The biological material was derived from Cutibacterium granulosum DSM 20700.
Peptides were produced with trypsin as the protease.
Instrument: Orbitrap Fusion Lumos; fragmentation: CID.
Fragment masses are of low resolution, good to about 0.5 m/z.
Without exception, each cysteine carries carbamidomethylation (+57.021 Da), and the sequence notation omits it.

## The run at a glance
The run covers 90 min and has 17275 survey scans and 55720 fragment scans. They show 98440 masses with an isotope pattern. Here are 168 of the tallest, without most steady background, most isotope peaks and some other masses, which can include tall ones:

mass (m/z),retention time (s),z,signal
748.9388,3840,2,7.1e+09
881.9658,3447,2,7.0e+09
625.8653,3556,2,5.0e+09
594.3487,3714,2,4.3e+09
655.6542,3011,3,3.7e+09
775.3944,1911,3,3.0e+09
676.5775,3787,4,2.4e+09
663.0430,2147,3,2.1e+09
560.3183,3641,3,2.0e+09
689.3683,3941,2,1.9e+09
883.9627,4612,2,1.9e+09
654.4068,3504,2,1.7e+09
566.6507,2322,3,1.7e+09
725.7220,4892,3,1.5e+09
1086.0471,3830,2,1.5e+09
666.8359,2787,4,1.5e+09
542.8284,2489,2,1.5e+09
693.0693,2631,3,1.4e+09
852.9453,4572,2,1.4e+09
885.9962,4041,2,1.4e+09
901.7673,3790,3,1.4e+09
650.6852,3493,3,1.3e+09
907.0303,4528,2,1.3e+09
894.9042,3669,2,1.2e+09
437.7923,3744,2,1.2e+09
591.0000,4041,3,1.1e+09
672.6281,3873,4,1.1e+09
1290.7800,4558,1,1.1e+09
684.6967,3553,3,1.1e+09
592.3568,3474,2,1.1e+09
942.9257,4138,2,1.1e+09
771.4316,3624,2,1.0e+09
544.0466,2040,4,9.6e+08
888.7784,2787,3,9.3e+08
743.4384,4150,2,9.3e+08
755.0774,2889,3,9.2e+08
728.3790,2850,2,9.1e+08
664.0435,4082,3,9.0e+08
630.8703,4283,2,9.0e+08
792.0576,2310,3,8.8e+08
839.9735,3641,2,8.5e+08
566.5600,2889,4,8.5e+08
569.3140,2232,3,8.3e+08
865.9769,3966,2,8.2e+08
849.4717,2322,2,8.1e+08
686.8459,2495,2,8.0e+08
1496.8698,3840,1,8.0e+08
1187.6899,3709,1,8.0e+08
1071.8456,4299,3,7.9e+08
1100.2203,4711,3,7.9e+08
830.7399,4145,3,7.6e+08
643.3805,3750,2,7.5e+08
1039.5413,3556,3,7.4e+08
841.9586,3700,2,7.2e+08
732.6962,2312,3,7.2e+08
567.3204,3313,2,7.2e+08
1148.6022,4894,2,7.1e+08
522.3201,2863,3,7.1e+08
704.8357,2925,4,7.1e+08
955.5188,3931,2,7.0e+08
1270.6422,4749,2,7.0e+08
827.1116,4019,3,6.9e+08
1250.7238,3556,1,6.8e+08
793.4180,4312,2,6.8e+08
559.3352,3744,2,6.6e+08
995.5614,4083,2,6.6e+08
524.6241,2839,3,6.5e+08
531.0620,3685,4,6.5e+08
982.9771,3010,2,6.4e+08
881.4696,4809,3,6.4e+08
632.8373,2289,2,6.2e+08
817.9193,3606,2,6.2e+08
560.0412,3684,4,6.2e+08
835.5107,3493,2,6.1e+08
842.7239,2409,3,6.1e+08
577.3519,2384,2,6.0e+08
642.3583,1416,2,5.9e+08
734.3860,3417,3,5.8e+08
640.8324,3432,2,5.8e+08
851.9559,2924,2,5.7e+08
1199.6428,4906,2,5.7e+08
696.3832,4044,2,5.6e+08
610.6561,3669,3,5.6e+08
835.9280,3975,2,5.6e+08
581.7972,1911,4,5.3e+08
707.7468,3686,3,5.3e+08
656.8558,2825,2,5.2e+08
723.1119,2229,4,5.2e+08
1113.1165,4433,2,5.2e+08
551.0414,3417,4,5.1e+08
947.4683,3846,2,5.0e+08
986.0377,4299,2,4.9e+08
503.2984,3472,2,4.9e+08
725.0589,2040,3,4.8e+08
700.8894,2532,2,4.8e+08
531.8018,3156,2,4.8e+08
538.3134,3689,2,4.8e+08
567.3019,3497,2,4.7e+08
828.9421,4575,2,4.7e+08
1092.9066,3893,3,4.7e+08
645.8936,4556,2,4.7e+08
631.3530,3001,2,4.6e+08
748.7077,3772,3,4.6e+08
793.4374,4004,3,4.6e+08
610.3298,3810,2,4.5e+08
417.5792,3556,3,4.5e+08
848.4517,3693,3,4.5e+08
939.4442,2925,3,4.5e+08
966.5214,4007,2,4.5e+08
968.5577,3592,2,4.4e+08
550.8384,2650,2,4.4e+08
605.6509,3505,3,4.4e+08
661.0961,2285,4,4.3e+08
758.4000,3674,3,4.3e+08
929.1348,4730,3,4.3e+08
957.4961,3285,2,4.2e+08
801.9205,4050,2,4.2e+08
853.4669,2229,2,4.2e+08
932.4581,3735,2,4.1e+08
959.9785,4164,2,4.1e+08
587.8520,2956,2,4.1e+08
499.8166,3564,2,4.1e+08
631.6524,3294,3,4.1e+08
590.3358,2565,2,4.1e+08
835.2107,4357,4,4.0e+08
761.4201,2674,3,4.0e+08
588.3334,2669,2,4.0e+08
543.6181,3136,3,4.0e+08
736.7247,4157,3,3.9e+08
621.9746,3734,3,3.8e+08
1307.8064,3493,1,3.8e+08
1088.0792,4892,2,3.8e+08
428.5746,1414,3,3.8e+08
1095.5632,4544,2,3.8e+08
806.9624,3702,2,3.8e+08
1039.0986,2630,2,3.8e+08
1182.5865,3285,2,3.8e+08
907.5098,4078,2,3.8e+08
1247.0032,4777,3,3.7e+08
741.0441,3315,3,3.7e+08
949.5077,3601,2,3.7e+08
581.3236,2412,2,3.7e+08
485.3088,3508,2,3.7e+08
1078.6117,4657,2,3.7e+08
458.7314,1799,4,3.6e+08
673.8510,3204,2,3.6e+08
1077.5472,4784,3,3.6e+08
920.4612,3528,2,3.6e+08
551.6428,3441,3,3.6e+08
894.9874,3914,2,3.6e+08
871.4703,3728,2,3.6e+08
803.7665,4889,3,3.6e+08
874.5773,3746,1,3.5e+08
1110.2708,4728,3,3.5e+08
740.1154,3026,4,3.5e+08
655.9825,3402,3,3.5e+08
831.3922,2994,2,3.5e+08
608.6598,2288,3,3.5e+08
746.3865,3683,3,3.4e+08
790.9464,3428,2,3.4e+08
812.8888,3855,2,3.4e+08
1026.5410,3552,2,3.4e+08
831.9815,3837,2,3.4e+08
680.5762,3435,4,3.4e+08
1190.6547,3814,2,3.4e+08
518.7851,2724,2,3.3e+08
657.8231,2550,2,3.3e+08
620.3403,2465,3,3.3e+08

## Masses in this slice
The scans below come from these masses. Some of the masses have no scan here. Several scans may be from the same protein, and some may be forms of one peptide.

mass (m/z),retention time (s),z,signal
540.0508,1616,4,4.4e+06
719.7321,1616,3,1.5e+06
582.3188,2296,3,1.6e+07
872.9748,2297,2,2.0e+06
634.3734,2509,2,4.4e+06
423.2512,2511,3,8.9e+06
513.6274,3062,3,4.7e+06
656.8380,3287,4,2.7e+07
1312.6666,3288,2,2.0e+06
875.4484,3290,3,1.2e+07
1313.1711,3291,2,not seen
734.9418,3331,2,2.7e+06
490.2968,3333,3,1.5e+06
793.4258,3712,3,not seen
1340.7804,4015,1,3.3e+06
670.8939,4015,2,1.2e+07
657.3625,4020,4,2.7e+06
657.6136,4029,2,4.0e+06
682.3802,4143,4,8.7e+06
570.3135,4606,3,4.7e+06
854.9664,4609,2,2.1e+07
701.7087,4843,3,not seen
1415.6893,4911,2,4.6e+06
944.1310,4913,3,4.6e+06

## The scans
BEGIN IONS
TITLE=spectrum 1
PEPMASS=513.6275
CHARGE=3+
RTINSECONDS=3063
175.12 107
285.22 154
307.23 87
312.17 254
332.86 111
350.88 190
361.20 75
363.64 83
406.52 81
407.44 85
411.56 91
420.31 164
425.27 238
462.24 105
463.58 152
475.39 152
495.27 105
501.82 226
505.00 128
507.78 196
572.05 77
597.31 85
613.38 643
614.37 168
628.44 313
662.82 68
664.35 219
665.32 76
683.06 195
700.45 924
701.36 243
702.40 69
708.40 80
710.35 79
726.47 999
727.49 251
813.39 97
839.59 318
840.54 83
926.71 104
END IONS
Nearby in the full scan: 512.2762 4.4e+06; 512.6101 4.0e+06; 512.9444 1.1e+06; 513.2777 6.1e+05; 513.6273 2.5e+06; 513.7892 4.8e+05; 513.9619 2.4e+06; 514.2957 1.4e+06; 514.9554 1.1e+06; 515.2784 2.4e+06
Candidate peptides:
1. DRIVELLSTSLHR	99%
Marked peaks: 726.47 is b6 | 700.45 is y6 | 613.38 is y5 or b5 | 839.59 is b7 | 312.17 is y2 | 727.49 is b6 iso1 | 701.36 is y6 iso1 | 425.27 is y3 | 507.78 is precursor-H2O^3 | 683.06 is b12^2 | 350.88 is y6^2 | 420.31 is b7^2 | 475.39 is y12^3 | 175.12 is y1 | 495.27 is y4-NH3 | 926.71 is y8 or b8 | 813.39 is y7 | 307.23 is b5^2 or y5^2 | 407.44 is y7^2 | 363.64 is b6^2 | 840.54 is b7 iso1 | 708.40 is b6-H2O

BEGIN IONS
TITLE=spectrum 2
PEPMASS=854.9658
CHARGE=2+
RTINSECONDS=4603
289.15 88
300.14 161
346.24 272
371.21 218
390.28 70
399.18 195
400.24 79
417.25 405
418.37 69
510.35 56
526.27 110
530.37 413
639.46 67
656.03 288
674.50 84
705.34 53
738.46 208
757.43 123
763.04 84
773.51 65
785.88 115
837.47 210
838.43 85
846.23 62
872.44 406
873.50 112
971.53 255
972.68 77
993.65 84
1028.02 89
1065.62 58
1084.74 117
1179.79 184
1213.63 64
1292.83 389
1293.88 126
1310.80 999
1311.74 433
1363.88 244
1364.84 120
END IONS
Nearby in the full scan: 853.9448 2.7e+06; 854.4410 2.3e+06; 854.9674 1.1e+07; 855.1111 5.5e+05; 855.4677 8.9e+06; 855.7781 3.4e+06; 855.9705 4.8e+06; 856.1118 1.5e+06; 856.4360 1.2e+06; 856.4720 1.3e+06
Candidate peptides:
1. AIDVPELVDQVLAGNR	99%
Marked peaks: 1310.80 is y12 | 1311.74 is y12 iso1 | 530.37 is y5 | 872.44 is y8 | 417.25 is y4 | 1292.83 is b12 | 656.03 is y12^2 | 346.24 is y3 | 971.53 is y9 | 1363.88 is b13 | 371.21 is a4 | 837.47 is b8 | 738.46 is b7 | 399.18 is b4 | 1179.79 is b11 | 300.14 is b3 | 1293.88 is b12 iso1 | 757.43 is y7 | 1364.84 is b13 iso1 | 1084.74 is y10 | 873.50 is y8 iso1 | 289.15 is y2 | 838.43 is b8 iso1 | 763.04 is y14^2 | 972.68 is y9 iso1 | 418.37 is y4 iso1 | 1213.63 is y11 | 846.23 is precursor-H2O^2 | 705.34 is y13^2

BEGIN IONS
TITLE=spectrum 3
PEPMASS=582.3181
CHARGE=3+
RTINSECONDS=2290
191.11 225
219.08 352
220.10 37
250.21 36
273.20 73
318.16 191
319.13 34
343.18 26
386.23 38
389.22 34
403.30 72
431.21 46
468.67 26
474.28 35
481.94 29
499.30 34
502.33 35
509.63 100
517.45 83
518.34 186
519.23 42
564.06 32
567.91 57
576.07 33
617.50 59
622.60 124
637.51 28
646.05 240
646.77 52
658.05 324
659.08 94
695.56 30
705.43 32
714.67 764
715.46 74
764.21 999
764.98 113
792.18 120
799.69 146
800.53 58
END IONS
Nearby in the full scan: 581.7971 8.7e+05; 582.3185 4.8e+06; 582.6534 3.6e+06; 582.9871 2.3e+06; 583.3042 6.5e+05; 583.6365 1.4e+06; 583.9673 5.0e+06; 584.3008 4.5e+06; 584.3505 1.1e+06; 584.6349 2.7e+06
Candidate peptides:
1. FAVLAYHSLEDRPVK	99%
Marked peaks: 764.21 is y13^2 | 714.67 is y12^2 | 219.08 is b2 | 658.05 is y11^2 | 191.11 is a2 | 318.16 is b3 | 799.69 is y14^2 | 622.60 is y10^2 | 509.63 is y13^3 | 431.21 is b4 | 250.21 is y4^2 | 502.33 is b5 | 499.30 is y4 | 343.18 is y3

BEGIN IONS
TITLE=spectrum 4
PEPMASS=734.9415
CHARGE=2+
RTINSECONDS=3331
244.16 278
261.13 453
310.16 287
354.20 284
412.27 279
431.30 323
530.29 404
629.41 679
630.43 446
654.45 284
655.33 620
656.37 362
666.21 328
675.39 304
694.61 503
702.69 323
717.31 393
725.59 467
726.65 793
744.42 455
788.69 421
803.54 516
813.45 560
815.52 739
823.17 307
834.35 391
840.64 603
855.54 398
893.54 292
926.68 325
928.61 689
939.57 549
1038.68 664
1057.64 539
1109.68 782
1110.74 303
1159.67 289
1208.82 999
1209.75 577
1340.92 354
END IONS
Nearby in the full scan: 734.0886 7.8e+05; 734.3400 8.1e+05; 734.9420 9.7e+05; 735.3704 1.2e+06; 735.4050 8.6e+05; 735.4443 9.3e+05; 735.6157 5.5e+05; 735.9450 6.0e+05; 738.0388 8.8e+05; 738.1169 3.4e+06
Candidate peptides:
1. KGILELADVVAVNK	99%
Marked peaks: 1208.82 is b12 | 1109.68 is b11 | 815.52 is y8 | 928.61 is y9 | 629.41 is y6 | 1038.68 is b10 | 840.64 is b8 | 1209.75 is b12 iso1 | 939.57 is b9 | 1057.64 is y10 | 725.59 is b7 | 744.42 is y7 | 261.13 is y2 | 530.29 is y5 | 1340.92 is y13 | 431.30 is y4 | 1110.74 is b11 iso1 | 354.20 is b7-H2O^2 | 654.45 is b6 | 412.27 is b4 | 244.16 is y2-NH3

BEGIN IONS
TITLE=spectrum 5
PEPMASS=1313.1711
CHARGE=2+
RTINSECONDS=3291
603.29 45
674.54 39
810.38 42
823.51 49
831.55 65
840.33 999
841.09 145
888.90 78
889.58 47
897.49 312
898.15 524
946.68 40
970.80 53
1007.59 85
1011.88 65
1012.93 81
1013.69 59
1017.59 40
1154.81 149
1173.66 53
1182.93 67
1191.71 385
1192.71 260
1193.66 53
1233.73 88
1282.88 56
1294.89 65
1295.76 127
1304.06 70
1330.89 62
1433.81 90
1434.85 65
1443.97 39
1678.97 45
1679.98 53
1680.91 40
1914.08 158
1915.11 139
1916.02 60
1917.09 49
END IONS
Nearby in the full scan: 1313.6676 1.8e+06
Candidate peptides:
1. MGELATLDDAFIRPSPSGGHLGGVAR with an M+1 precursor	90%
Marked peaks: 840.33 is y17^2 | 1191.71 is y13 | 897.49 is y18^2 | 1192.71 is y13 iso1 | 1433.81 is b13 | 1007.59 is y11 | 831.55 is b8 | 1011.88 is y20^2 | 1434.85 is b13 iso1 | 1330.89 is y14-NH3 | 1916.02 is b19 | 1679.98 is y17 iso1 | 1173.66 is y13-H2O | 823.51 is y9 | 1917.09 is b19 iso1 | 1678.97 is y17 | 603.29 is b6 | 1017.59 is b10 | 674.54 is y14^2 | 1443.97 is y15-NH3

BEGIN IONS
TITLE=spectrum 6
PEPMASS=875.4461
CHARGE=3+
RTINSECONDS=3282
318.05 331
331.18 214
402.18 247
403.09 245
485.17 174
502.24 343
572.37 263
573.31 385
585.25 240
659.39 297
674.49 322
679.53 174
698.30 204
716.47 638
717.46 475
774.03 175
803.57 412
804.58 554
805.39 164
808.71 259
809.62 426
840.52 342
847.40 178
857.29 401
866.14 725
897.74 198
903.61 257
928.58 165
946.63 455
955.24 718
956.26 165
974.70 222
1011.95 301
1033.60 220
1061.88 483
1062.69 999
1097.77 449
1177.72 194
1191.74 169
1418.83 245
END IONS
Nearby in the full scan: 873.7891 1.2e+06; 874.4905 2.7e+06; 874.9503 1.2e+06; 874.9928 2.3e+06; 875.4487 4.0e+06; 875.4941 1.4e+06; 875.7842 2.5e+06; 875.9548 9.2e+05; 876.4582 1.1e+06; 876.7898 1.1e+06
Candidate peptides:
1. MGELATLDDAFIRPSPSGGHLGGVAR	99%
Marked peaks: 955.24 is y19^2 | 716.47 is b7 | 804.58 is y16^2 | 1061.88 is y21^2 | 1097.77 is y22^2 | 809.62 is b15^2 | 502.24 is b5 | 318.05 is b3 | 674.49 is y14^2 | 1011.95 is y20^2 | 572.37 is y6 | 402.18 is y4 | 585.25 is b6-H2O | 698.30 is b7-H2O | 897.74 is y18^2 | 1191.74 is y13

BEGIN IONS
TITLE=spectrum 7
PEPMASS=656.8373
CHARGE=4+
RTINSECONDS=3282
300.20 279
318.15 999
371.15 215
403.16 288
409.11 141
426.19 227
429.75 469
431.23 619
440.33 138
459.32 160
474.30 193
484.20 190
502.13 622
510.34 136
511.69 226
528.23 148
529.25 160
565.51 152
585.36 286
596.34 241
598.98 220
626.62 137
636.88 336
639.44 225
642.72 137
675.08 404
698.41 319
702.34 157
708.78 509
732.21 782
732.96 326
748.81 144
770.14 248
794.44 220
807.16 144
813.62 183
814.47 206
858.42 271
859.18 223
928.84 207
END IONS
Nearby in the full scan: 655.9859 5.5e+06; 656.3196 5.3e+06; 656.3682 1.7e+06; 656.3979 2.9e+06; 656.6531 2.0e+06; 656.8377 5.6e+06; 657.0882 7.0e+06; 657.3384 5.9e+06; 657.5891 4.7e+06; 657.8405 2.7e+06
Candidate peptides:
1. MGELATLDDAFIRPSPSGGHLGGVAR	90%
Marked peaks: 318.15 is b3 | 732.21 is y22^3 | 502.13 is b5 | 431.23 is b4 | 698.41 is b7-H2O | 585.36 is b6-H2O | 300.20 is b3-H2O | 858.42 is b16^2 | 596.34 is y13^2 | 598.98 is y18^3 | 484.20 is b5-H2O | 459.32 is y5

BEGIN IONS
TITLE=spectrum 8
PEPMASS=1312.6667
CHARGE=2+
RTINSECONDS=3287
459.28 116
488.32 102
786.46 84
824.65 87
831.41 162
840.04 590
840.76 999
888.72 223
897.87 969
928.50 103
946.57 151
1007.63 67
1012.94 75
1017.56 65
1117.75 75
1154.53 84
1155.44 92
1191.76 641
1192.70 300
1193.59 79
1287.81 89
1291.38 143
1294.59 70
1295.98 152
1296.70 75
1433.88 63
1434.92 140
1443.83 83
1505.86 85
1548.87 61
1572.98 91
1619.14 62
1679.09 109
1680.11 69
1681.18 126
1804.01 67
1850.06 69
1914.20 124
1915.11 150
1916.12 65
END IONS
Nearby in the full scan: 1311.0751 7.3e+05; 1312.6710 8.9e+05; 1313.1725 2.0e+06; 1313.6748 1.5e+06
Candidate peptides:
1. MGELATLDDAFIRPSPSGGHLGGVAR	90%
Marked peaks: 897.87 is y18^2 | 1191.76 is y13 | 840.04 is y17^2 | 1192.70 is y13 iso1 | 888.72 is y18-H2O^2 | 831.41 is b8 | 946.57 is b9 | 459.28 is y5 | 1679.09 is y17 | 928.50 is b9-H2O | 1154.53 is y23^2 | 1443.83 is y15-NH3 | 1680.11 is y17 iso1 | 1007.63 is y11 | 1017.56 is b10 | 1433.88 is b13

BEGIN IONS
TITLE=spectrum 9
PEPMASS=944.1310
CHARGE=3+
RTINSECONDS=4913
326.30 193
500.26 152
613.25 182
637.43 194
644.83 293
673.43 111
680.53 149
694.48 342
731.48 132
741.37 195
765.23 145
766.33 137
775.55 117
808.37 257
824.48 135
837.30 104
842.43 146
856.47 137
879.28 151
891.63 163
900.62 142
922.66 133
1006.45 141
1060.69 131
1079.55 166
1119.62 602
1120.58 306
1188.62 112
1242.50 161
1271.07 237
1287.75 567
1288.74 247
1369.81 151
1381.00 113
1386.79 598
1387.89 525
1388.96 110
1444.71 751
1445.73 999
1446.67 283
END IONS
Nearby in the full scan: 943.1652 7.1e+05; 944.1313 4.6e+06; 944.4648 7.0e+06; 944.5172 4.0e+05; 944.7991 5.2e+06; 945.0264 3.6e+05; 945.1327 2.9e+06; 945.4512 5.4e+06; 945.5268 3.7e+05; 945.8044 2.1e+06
Candidate peptides:
1. GAEEILQTFAQVVPDLPWAQGTMGSQG	90%
Marked peaks: 1444.71 is y14 | 1119.62 is y11 | 1386.79 is b13 | 1287.75 is b12 | 1387.89 is b13 iso1 | 1120.58 is y11 iso1 | 1288.74 is b12 iso1 | 1271.07 is b24^2 | 741.37 is b7 | 637.43 is y7 | 613.25 is b6 | 1242.50 is b23^2 | 500.26 is b5 | 842.43 is b8 | 765.23 is y8 | 856.47 is b16^2 | 824.48 is b8-H2O | 1060.69 is b10 | 1188.62 is b11

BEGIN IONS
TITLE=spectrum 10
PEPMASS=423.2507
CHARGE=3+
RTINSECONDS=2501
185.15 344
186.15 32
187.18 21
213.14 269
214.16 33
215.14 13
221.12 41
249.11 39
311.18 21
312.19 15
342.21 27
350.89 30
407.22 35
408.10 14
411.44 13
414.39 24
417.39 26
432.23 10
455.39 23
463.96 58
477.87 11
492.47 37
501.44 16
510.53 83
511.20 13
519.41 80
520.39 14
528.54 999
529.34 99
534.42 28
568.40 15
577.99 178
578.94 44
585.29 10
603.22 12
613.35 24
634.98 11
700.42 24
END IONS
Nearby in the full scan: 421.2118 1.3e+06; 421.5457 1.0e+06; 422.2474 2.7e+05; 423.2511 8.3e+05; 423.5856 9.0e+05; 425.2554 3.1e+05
Relative to scan 1, this peptide measures about 271.13 Da lighter. Recurring here: scan 1's y6 and y6^2. Shifted by that mass: scan 1's b6 to 455.39 (b4 here), b7 to 568.40 (b5 here).
Candidate peptides:
1. IVELLSTSLHR	99%
Marked peaks: 528.54 is y9^2 | 185.15 is a2 | 213.14 is b2 | 577.99 is y10^2 | 519.41 is y9-H2O^2 | 463.96 is y8^2 | 350.89 is y6^2 | 342.21 is b3 | 700.42 is y6 | 613.35 is y5 | 455.39 is b4 | 568.40 is b5

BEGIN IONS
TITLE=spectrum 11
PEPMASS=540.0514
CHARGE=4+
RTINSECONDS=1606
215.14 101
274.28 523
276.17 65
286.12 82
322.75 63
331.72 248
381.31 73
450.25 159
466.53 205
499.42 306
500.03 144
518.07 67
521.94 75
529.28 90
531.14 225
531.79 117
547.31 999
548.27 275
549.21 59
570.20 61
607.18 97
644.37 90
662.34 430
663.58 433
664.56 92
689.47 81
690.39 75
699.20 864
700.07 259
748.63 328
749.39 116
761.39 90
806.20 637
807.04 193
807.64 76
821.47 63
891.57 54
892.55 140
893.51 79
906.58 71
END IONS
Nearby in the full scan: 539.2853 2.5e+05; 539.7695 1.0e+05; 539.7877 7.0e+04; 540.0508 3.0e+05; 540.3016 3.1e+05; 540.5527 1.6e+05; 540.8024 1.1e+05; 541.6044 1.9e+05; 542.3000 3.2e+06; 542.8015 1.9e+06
Candidate peptides:
1. LIKEHGHQVAVLAVDPSSTR	90%
Marked peaks: 547.31 is y5 | 699.20 is b13^2 | 806.20 is b15^2 | 274.28 is y5^2 | 663.58 is b12^2 | 662.34 is y6 | 748.63 is b14^2 | 499.42 is b14^3 | 548.27 is y5 iso1 | 331.72 is y6^2 | 450.25 is y4 | 607.18 is b11^2 | 644.37 is y6-H2O or y18^3 | 529.28 is y5-H2O | 761.39 is y7 | 521.94 is b9^2 | 381.31 is y7^2 | 276.17 is y2 | 570.20 is b16^3

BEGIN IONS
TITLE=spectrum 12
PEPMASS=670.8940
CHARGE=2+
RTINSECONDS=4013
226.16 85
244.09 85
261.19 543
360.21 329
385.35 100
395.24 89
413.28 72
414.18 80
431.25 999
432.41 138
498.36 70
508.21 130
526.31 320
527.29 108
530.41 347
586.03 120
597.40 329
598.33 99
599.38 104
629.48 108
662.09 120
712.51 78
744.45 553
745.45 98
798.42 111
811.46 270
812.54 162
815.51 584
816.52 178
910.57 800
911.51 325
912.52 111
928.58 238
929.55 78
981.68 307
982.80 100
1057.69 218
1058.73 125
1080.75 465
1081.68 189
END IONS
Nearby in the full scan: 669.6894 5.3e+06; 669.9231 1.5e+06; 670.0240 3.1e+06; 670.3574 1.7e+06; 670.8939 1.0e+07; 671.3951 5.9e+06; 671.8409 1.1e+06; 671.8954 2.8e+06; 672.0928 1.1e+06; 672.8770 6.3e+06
Relative to scan 4, this peptide measures about 128.10 Da lighter. Recurring here: that scan's y2, y4, y5, y6, y7, y8, y9 and y10. Moved by the same mass: scan 4's b6 to 526.31 (b5 here), b7 to 597.40 (b6 here), b8 to 712.51 (b7 here), b9 to 811.46 (b8 here), b10 to 910.57 (b9 here).
Candidate peptides:
1. GILELADVVAVNK	99%
Marked peaks: 431.25 is y4 | 910.57 is b9 | 815.51 is y8 | 744.45 is y7 | 261.19 is y2 | 1080.75 is b11 | 530.41 is y5 | 360.21 is y3 | 597.40 is b6 | 911.51 is b9 iso1 | 526.31 is b5 | 981.68 is b10 | 811.46 is b8 | 928.58 is y9 | 1057.69 is y10 | 1081.68 is b11 iso1 | 816.52 is y8 iso1 | 812.54 is b8 iso1 | 432.41 is y4 iso1 | 508.21 is b5-H2O | 1058.73 is y10 iso1 | 662.09 is precursor-H2O^2 | 586.03 is y11^2 | 798.42 is y8-NH3 | 629.48 is y6 | 527.29 is b5 iso1 | 982.80 is b10 iso1 | 385.35 is a4 | 598.33 is b6 iso1 | 745.45 is y7 iso1 | 395.24 is b4-H2O | 244.09 is y2-NH3 | 414.18 is y4-NH3 | 712.51 is b7 | 929.55 is y9 iso1 | 498.36 is a5

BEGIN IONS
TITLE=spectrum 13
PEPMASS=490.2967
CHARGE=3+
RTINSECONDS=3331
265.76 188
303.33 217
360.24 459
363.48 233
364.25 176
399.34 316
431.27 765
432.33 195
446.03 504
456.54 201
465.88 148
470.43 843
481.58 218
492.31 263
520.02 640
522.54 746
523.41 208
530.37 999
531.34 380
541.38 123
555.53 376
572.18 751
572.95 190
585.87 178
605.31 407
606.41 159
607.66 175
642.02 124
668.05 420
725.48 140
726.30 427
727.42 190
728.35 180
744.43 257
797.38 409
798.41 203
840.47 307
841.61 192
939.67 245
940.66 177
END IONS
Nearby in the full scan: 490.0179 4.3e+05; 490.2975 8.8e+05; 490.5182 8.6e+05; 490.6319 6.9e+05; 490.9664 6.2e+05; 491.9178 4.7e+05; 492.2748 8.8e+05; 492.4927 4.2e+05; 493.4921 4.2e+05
Same neutral mass as scan 4, in a different charge state and at about the same time. The peaks in common include scan 4's b7, b8, b9, y4, y5 and y7.
Candidate peptides:
1. KGILELADVVAVNK	99%
Marked peaks: 530.37 is y5 | 470.43 is b9^2 | 431.27 is y4 | 520.02 is b10^2 | 360.24 is y3 | 605.31 is b12^2 | 531.34 is y5 iso1 | 555.53 is b11^2 | 840.47 is b8 | 744.43 is y7 | 939.67 is b9 | 363.48 is b7^2 | 432.33 is y4 iso1 | 841.61 is b8 iso1 | 265.76 is y5^2 | 585.87 is y11^2 | 940.66 is b9 iso1 | 725.48 is b7 | 541.38 is b5

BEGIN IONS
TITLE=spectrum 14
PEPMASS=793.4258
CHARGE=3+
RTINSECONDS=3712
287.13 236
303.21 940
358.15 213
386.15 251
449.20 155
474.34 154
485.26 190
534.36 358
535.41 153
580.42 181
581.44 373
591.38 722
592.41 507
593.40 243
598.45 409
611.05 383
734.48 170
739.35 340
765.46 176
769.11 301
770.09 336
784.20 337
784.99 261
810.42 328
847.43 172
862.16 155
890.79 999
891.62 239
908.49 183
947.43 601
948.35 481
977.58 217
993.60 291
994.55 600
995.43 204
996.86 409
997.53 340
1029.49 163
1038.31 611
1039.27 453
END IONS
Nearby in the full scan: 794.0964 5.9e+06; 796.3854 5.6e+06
Candidate peptides:
1. TANVVLGNAFGIPGITPDTHVQ[Deamidated]R	40%
2. TANVVLGN[Deamidated]AFGIPGITPDTHVQR	25%
3. TANVVLGNAFGIPGITPDTHVQR with an M+1 precursor	15%
4. another sequence or form	20%
Marked peaks under the best match: 890.79 is y17^2 | 1038.31 is b21^2 | 947.43 is y18^2 | 598.45 is b6 | 996.86 is y19^2 | 611.05 is y11^2 | 534.36 is y9^2 | 770.09 is y14^2 | 386.15 is b4 | 287.13 is b3 | 358.15 is a4 | 485.26 is b5 | 580.42 is b6-H2O | 1029.49 is b21-NH3^2 or b21-H2O^2

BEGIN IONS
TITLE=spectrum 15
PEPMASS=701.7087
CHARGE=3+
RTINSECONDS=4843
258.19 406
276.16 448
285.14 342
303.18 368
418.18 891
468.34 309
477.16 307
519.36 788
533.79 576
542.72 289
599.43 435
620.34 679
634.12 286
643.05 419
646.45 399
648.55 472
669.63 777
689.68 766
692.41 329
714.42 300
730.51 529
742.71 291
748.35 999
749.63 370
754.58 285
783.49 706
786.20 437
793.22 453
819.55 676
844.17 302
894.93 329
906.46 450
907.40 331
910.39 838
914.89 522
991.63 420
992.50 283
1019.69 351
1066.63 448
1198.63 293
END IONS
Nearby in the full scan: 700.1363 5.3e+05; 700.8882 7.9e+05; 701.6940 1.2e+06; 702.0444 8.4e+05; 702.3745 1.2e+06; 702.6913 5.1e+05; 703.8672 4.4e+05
Candidate peptides:
1. NPFELLVATVLSAQTTDQR	99%
Marked peaks: 748.35 is y6 | 418.18 is y3 | 519.36 is y4 | 669.63 is b13-H2O^2 | 620.34 is y5 | 819.55 is y7 | 533.79 is b10-H2O^2 | 793.22 is b15^2 | 906.46 is y8 | 599.43 is b11^2 | 643.05 is b12^2 | 303.18 is y2 | 907.40 is y8 iso1 | 714.42 is b6 | 742.71 is b14^2 | 542.72 is b10^2 | 634.12 is b12-H2O^2

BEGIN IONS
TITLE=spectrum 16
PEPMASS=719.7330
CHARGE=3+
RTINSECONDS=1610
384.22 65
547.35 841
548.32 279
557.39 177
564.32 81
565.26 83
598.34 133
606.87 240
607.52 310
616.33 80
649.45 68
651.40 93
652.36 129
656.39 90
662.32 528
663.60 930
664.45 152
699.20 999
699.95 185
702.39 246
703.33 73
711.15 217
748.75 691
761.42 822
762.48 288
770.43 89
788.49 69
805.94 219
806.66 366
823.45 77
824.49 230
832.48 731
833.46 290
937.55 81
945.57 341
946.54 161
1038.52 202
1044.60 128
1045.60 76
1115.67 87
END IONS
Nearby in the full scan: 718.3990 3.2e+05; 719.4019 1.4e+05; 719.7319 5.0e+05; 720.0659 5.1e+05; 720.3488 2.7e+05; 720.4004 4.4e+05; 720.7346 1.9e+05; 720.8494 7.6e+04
Same neutral mass as scan 11, at another charge and at about the same time. Recurring here: scan 11's b11^2, b12^2, b13^2, b14^2, b15^2, y5, y6 and y7.
Candidate peptides:
1. LIKEHGHQVAVLAVDPSSTR	90%
Marked peaks: 699.20 is b13^2 | 663.60 is b12^2 | 547.35 is y5 | 761.42 is y7 | 832.48 is y8 | 748.75 is b14^2 | 662.32 is y6 | 945.57 is y9 | 833.46 is y8 iso1 | 762.48 is y7 iso1 | 548.32 is y5 iso1 | 606.87 is b11^2 | 805.94 is b15^2 | 557.39 is b10^2 | 946.54 is y9 iso1 | 1044.60 is y10 | 1115.67 is y11 | 1045.60 is y10 iso1

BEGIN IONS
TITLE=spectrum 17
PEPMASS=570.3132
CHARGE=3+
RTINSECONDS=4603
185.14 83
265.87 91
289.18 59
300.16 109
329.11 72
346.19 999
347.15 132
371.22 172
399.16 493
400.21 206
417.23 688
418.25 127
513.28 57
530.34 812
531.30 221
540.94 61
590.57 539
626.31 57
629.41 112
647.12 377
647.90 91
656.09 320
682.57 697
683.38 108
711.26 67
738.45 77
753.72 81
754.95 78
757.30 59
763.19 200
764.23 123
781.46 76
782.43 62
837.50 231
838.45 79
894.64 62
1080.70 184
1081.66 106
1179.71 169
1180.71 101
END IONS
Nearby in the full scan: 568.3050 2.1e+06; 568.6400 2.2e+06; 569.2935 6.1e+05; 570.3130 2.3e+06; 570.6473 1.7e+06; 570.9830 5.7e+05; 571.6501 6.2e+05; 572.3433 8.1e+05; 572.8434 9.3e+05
The same neutral mass as scan 2, in a different charge state and at about the same time. The peaks in common include that scan's b8, b11, y2, y3, y4, y5, y12^2 and y14^2.
Candidate peptides:
1. AIDVPELVDQVLAGNR	99%
Marked peaks: 346.19 is y3 | 530.34 is y5 | 682.57 is b13^2 | 417.23 is y4 | 590.57 is b11^2 | 399.16 is b4 | 647.12 is b12^2 | 656.09 is y12^2 | 837.50 is b8 | 531.30 is y5 iso1 | 763.19 is y14^2 | 1080.70 is b10 | 371.22 is a4 | 1179.71 is b11 | 418.25 is y4 iso1 | 629.41 is y6 | 300.16 is b3 | 1081.66 is b10 iso1 | 1180.71 is b11 iso1 | 265.87 is y5^2 | 185.14 is b2 | 838.45 is b8 iso1 | 738.45 is b7 | 329.11 is y3-NH3 | 711.26 is b14^2 | 540.94 is b10^2 | 289.18 is y2 | 513.28 is y5-NH3

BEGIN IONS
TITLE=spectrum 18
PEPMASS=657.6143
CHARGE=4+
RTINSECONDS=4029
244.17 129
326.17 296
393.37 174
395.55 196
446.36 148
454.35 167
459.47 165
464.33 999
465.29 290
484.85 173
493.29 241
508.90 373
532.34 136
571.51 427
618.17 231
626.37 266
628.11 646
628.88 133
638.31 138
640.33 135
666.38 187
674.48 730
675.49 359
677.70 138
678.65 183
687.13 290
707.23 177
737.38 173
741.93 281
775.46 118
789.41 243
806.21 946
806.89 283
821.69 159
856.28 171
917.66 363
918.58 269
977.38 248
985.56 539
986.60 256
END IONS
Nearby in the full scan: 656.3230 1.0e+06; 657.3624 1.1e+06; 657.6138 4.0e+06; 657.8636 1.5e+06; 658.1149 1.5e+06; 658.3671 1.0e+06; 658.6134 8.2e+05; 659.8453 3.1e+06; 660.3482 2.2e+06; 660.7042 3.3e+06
Candidate peptides:
1. HLAAAPIDQVEQVLRPLGFWHTK with an M+1 precursor	80%
2. HLAAAPIDQVEQ[Deamidated]VLRPLGFWHTK	15%
Deamidation and a 13C precursor both add about 1 Da.
Marked peaks under the best match: 464.33 is b5 | 806.21 is y13^2 | 674.48 is b7 | 628.11 is y10^2 | 985.56 is y8 | 571.51 is y4 or y9^2 | 508.90 is b10^2 | 917.66 is b9 | 675.49 is b7 iso1 | 465.29 is b5 iso1 | 687.13 is b13^2 | 918.58 is b9 iso1 | 986.60 is y8 iso1 | 977.38 is y16^2 | 789.41 is b8 | 493.29 is y8^2 | 395.55 is b8^2 | 393.37 is b4 | 459.47 is b9^2 | 821.69 is b15^2 | 677.70 is y11^2 | 775.46 is y6

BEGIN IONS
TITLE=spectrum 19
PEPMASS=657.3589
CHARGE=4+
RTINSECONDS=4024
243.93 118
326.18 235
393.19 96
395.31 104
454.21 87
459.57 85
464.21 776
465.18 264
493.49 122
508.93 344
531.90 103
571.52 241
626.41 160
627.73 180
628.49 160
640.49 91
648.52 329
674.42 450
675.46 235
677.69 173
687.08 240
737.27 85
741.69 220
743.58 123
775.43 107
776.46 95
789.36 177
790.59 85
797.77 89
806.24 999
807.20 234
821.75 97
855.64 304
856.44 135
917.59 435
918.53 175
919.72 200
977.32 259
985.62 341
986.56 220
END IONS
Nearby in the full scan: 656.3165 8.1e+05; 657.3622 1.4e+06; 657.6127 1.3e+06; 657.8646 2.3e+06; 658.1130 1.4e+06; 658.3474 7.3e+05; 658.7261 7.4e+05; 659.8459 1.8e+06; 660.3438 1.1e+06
Candidate peptides:
1. HLAAAPIDQVEQVLRPLGFWHTK	90%
Marked peaks: 806.24 is y13^2 | 464.21 is b5 | 674.42 is b7 | 917.59 is b9 | 508.93 is b10^2 | 985.62 is y8 | 855.64 is y14^2 | 465.18 is b5 iso1 | 977.32 is y16^2 | 571.52 is y4 or y9^2 | 687.08 is b13^2 | 675.46 is b7 iso1 | 986.56 is y8 iso1 | 741.69 is y12^2 | 919.72 is y15^2 | 789.36 is b8 | 918.53 is b9 iso1 | 677.69 is y11^2 | 743.58 is b14^2 | 493.49 is y8^2 | 775.43 is y6 | 395.31 is b8^2 | 821.75 is b15^2 | 393.19 is b4 | 459.57 is b9^2

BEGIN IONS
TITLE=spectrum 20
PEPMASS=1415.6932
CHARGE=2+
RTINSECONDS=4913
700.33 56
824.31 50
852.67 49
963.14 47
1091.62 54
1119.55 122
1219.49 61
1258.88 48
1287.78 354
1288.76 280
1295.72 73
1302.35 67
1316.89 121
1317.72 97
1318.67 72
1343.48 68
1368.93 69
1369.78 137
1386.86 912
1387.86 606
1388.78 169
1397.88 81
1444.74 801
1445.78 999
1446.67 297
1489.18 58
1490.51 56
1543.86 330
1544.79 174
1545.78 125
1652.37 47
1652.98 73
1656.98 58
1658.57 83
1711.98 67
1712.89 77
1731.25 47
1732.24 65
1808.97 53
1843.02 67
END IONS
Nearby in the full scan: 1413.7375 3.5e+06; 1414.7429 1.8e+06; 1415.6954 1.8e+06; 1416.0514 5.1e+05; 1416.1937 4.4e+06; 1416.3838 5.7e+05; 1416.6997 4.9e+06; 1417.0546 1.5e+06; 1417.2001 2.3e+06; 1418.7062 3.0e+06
The same neutral mass as scan 9, in a different charge state and at about the same time. The peaks in common include scan 9's b12, b13, y11 and y14.
Candidate peptides:
1. GAEEILQTFAQVVPDLPWAQGTMGSQG	60%
2. another sequence or form	40%
Marked peaks: 1386.86 is b13 | 1444.74 is y14 | 1387.86 is b13 iso1 | 1287.78 is b12 | 1543.86 is y15 | 1288.76 is b12 iso1 | 1544.79 is y15 iso1 | 1369.78 is b13-NH3 | 1119.55 is y11 | 1712.89 is b16 iso1 | 1368.93 is b13-H2O | 1711.98 is b16 | 1808.97 is b17

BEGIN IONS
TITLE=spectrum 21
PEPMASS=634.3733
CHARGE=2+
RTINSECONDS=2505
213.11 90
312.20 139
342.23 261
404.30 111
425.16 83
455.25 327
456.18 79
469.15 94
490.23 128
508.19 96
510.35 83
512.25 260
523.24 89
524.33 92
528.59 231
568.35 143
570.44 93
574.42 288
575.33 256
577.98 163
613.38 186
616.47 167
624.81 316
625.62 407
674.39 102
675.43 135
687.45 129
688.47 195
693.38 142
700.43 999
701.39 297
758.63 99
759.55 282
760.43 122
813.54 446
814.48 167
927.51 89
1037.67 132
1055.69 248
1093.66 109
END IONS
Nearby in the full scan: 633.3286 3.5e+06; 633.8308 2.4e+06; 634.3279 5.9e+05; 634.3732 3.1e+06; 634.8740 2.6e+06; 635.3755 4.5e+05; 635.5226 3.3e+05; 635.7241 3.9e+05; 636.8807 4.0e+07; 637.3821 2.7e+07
Same neutral mass as scan 10, in a different charge state and at about the same time. Shared peaks include scan 10's b2, b3, b4, b5, y5, y6, y9^2 and y10^2.
Candidate peptides:
1. IVELLSTSLHR	99%
Marked peaks: 700.43 is y6 | 813.54 is y7 | 625.62 is precursor-H2O^2 | 455.25 is b4 | 701.39 is y6 iso1 | 342.23 is b3 | 512.25 is y4 | 1055.69 is y9 | 528.59 is y9^2 | 613.38 is y5 | 814.48 is y7 iso1 | 577.98 is y10^2 | 568.35 is b5 | 312.20 is y2 | 1037.67 is y9-H2O | 1093.66 is b10 | 213.11 is b2 | 425.16 is y3 | 456.18 is b4 iso1

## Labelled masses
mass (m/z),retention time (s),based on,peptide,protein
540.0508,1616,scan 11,LIKEHGHQVAVLAVDPSSTR,Protein kinase (U1F8D3)
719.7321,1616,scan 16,LIKEHGHQVAVLAVDPSSTR,Protein kinase (U1F8D3)
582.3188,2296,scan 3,FAVLAYHSLEDRPVK,rsmH
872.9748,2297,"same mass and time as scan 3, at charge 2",FAVLAYHSLEDRPVK,rsmH
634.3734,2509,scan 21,IVELLSTSLHR,rsmH
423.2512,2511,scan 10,IVELLSTSLHR,rsmH
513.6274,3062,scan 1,DRIVELLSTSLHR,rsmH
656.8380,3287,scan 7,MGELATLDDAFIRPSPSGGHLGGVAR,Protein kinase (U1F8D3)
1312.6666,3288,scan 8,MGELATLDDAFIRPSPSGGHLGGVAR,Protein kinase (U1F8D3)
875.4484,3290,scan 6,MGELATLDDAFIRPSPSGGHLGGVAR,Protein kinase (U1F8D3)
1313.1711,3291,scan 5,MGELATLDDAFIRPSPSGGHLGGVAR with an M+1 precursor,Protein kinase (U1F8D3)
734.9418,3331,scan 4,KGILELADVVAVNK,Protein kinase (U1F8D3)
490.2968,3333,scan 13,KGILELADVVAVNK,Protein kinase (U1F8D3)
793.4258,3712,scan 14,TANVVLGNAFGIPGITPDTHVQ[Deamidated]R (only a guess),"nth, if the peptide is right"
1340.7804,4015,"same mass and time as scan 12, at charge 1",GILELADVVAVNK,Protein kinase (U1F8D3)
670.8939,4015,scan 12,GILELADVVAVNK,Protein kinase (U1F8D3)
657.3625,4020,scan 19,HLAAAPIDQVEQVLRPLGFWHTK,nth
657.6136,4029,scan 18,HLAAAPIDQVEQVLRPLGFWHTK with an M+1 precursor (uncertain),nth
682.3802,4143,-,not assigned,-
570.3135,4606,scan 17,AIDVPELVDQVLAGNR,Protein kinase (U1F8D3)
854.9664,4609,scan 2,AIDVPELVDQVLAGNR,Protein kinase (U1F8D3)
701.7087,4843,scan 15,NPFELLVATVLSAQTTDQR,nth
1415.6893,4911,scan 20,GAEEILQTFAQVVPDLPWAQGTMGSQG (uncertain),"Protein kinase (U1F8D3), if the peptide is right"
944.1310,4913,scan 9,GAEEILQTFAQVVPDLPWAQGTMGSQG,Protein kinase (U1F8D3)

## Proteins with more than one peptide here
- Scans 1, 3, 10 and 21: 3 peptides of Ribosomal RNA small subunit methyltransferase H (rsmH, U1GD88). These scans cover residues 71-83 and 310-324 of its 385 residues.
- Scans 2, 4, 5, 6, 7, 8, 9, 11, 12, 13, 16 and 17: 6 peptides of Protein kinase (H641_07682, U1F8D3). These scans cover residues 2-17, 76-95, 107-132, 187-200 and 315-341 of its 341 residues. Scan 20 may belong here too.
- Scans 15, 18 and 19: 2 peptides of Endonuclease III (nth, U1FBF9). These scans cover residues 42-60 and 77-99 of its 235 residues. Scan 14 may belong here too.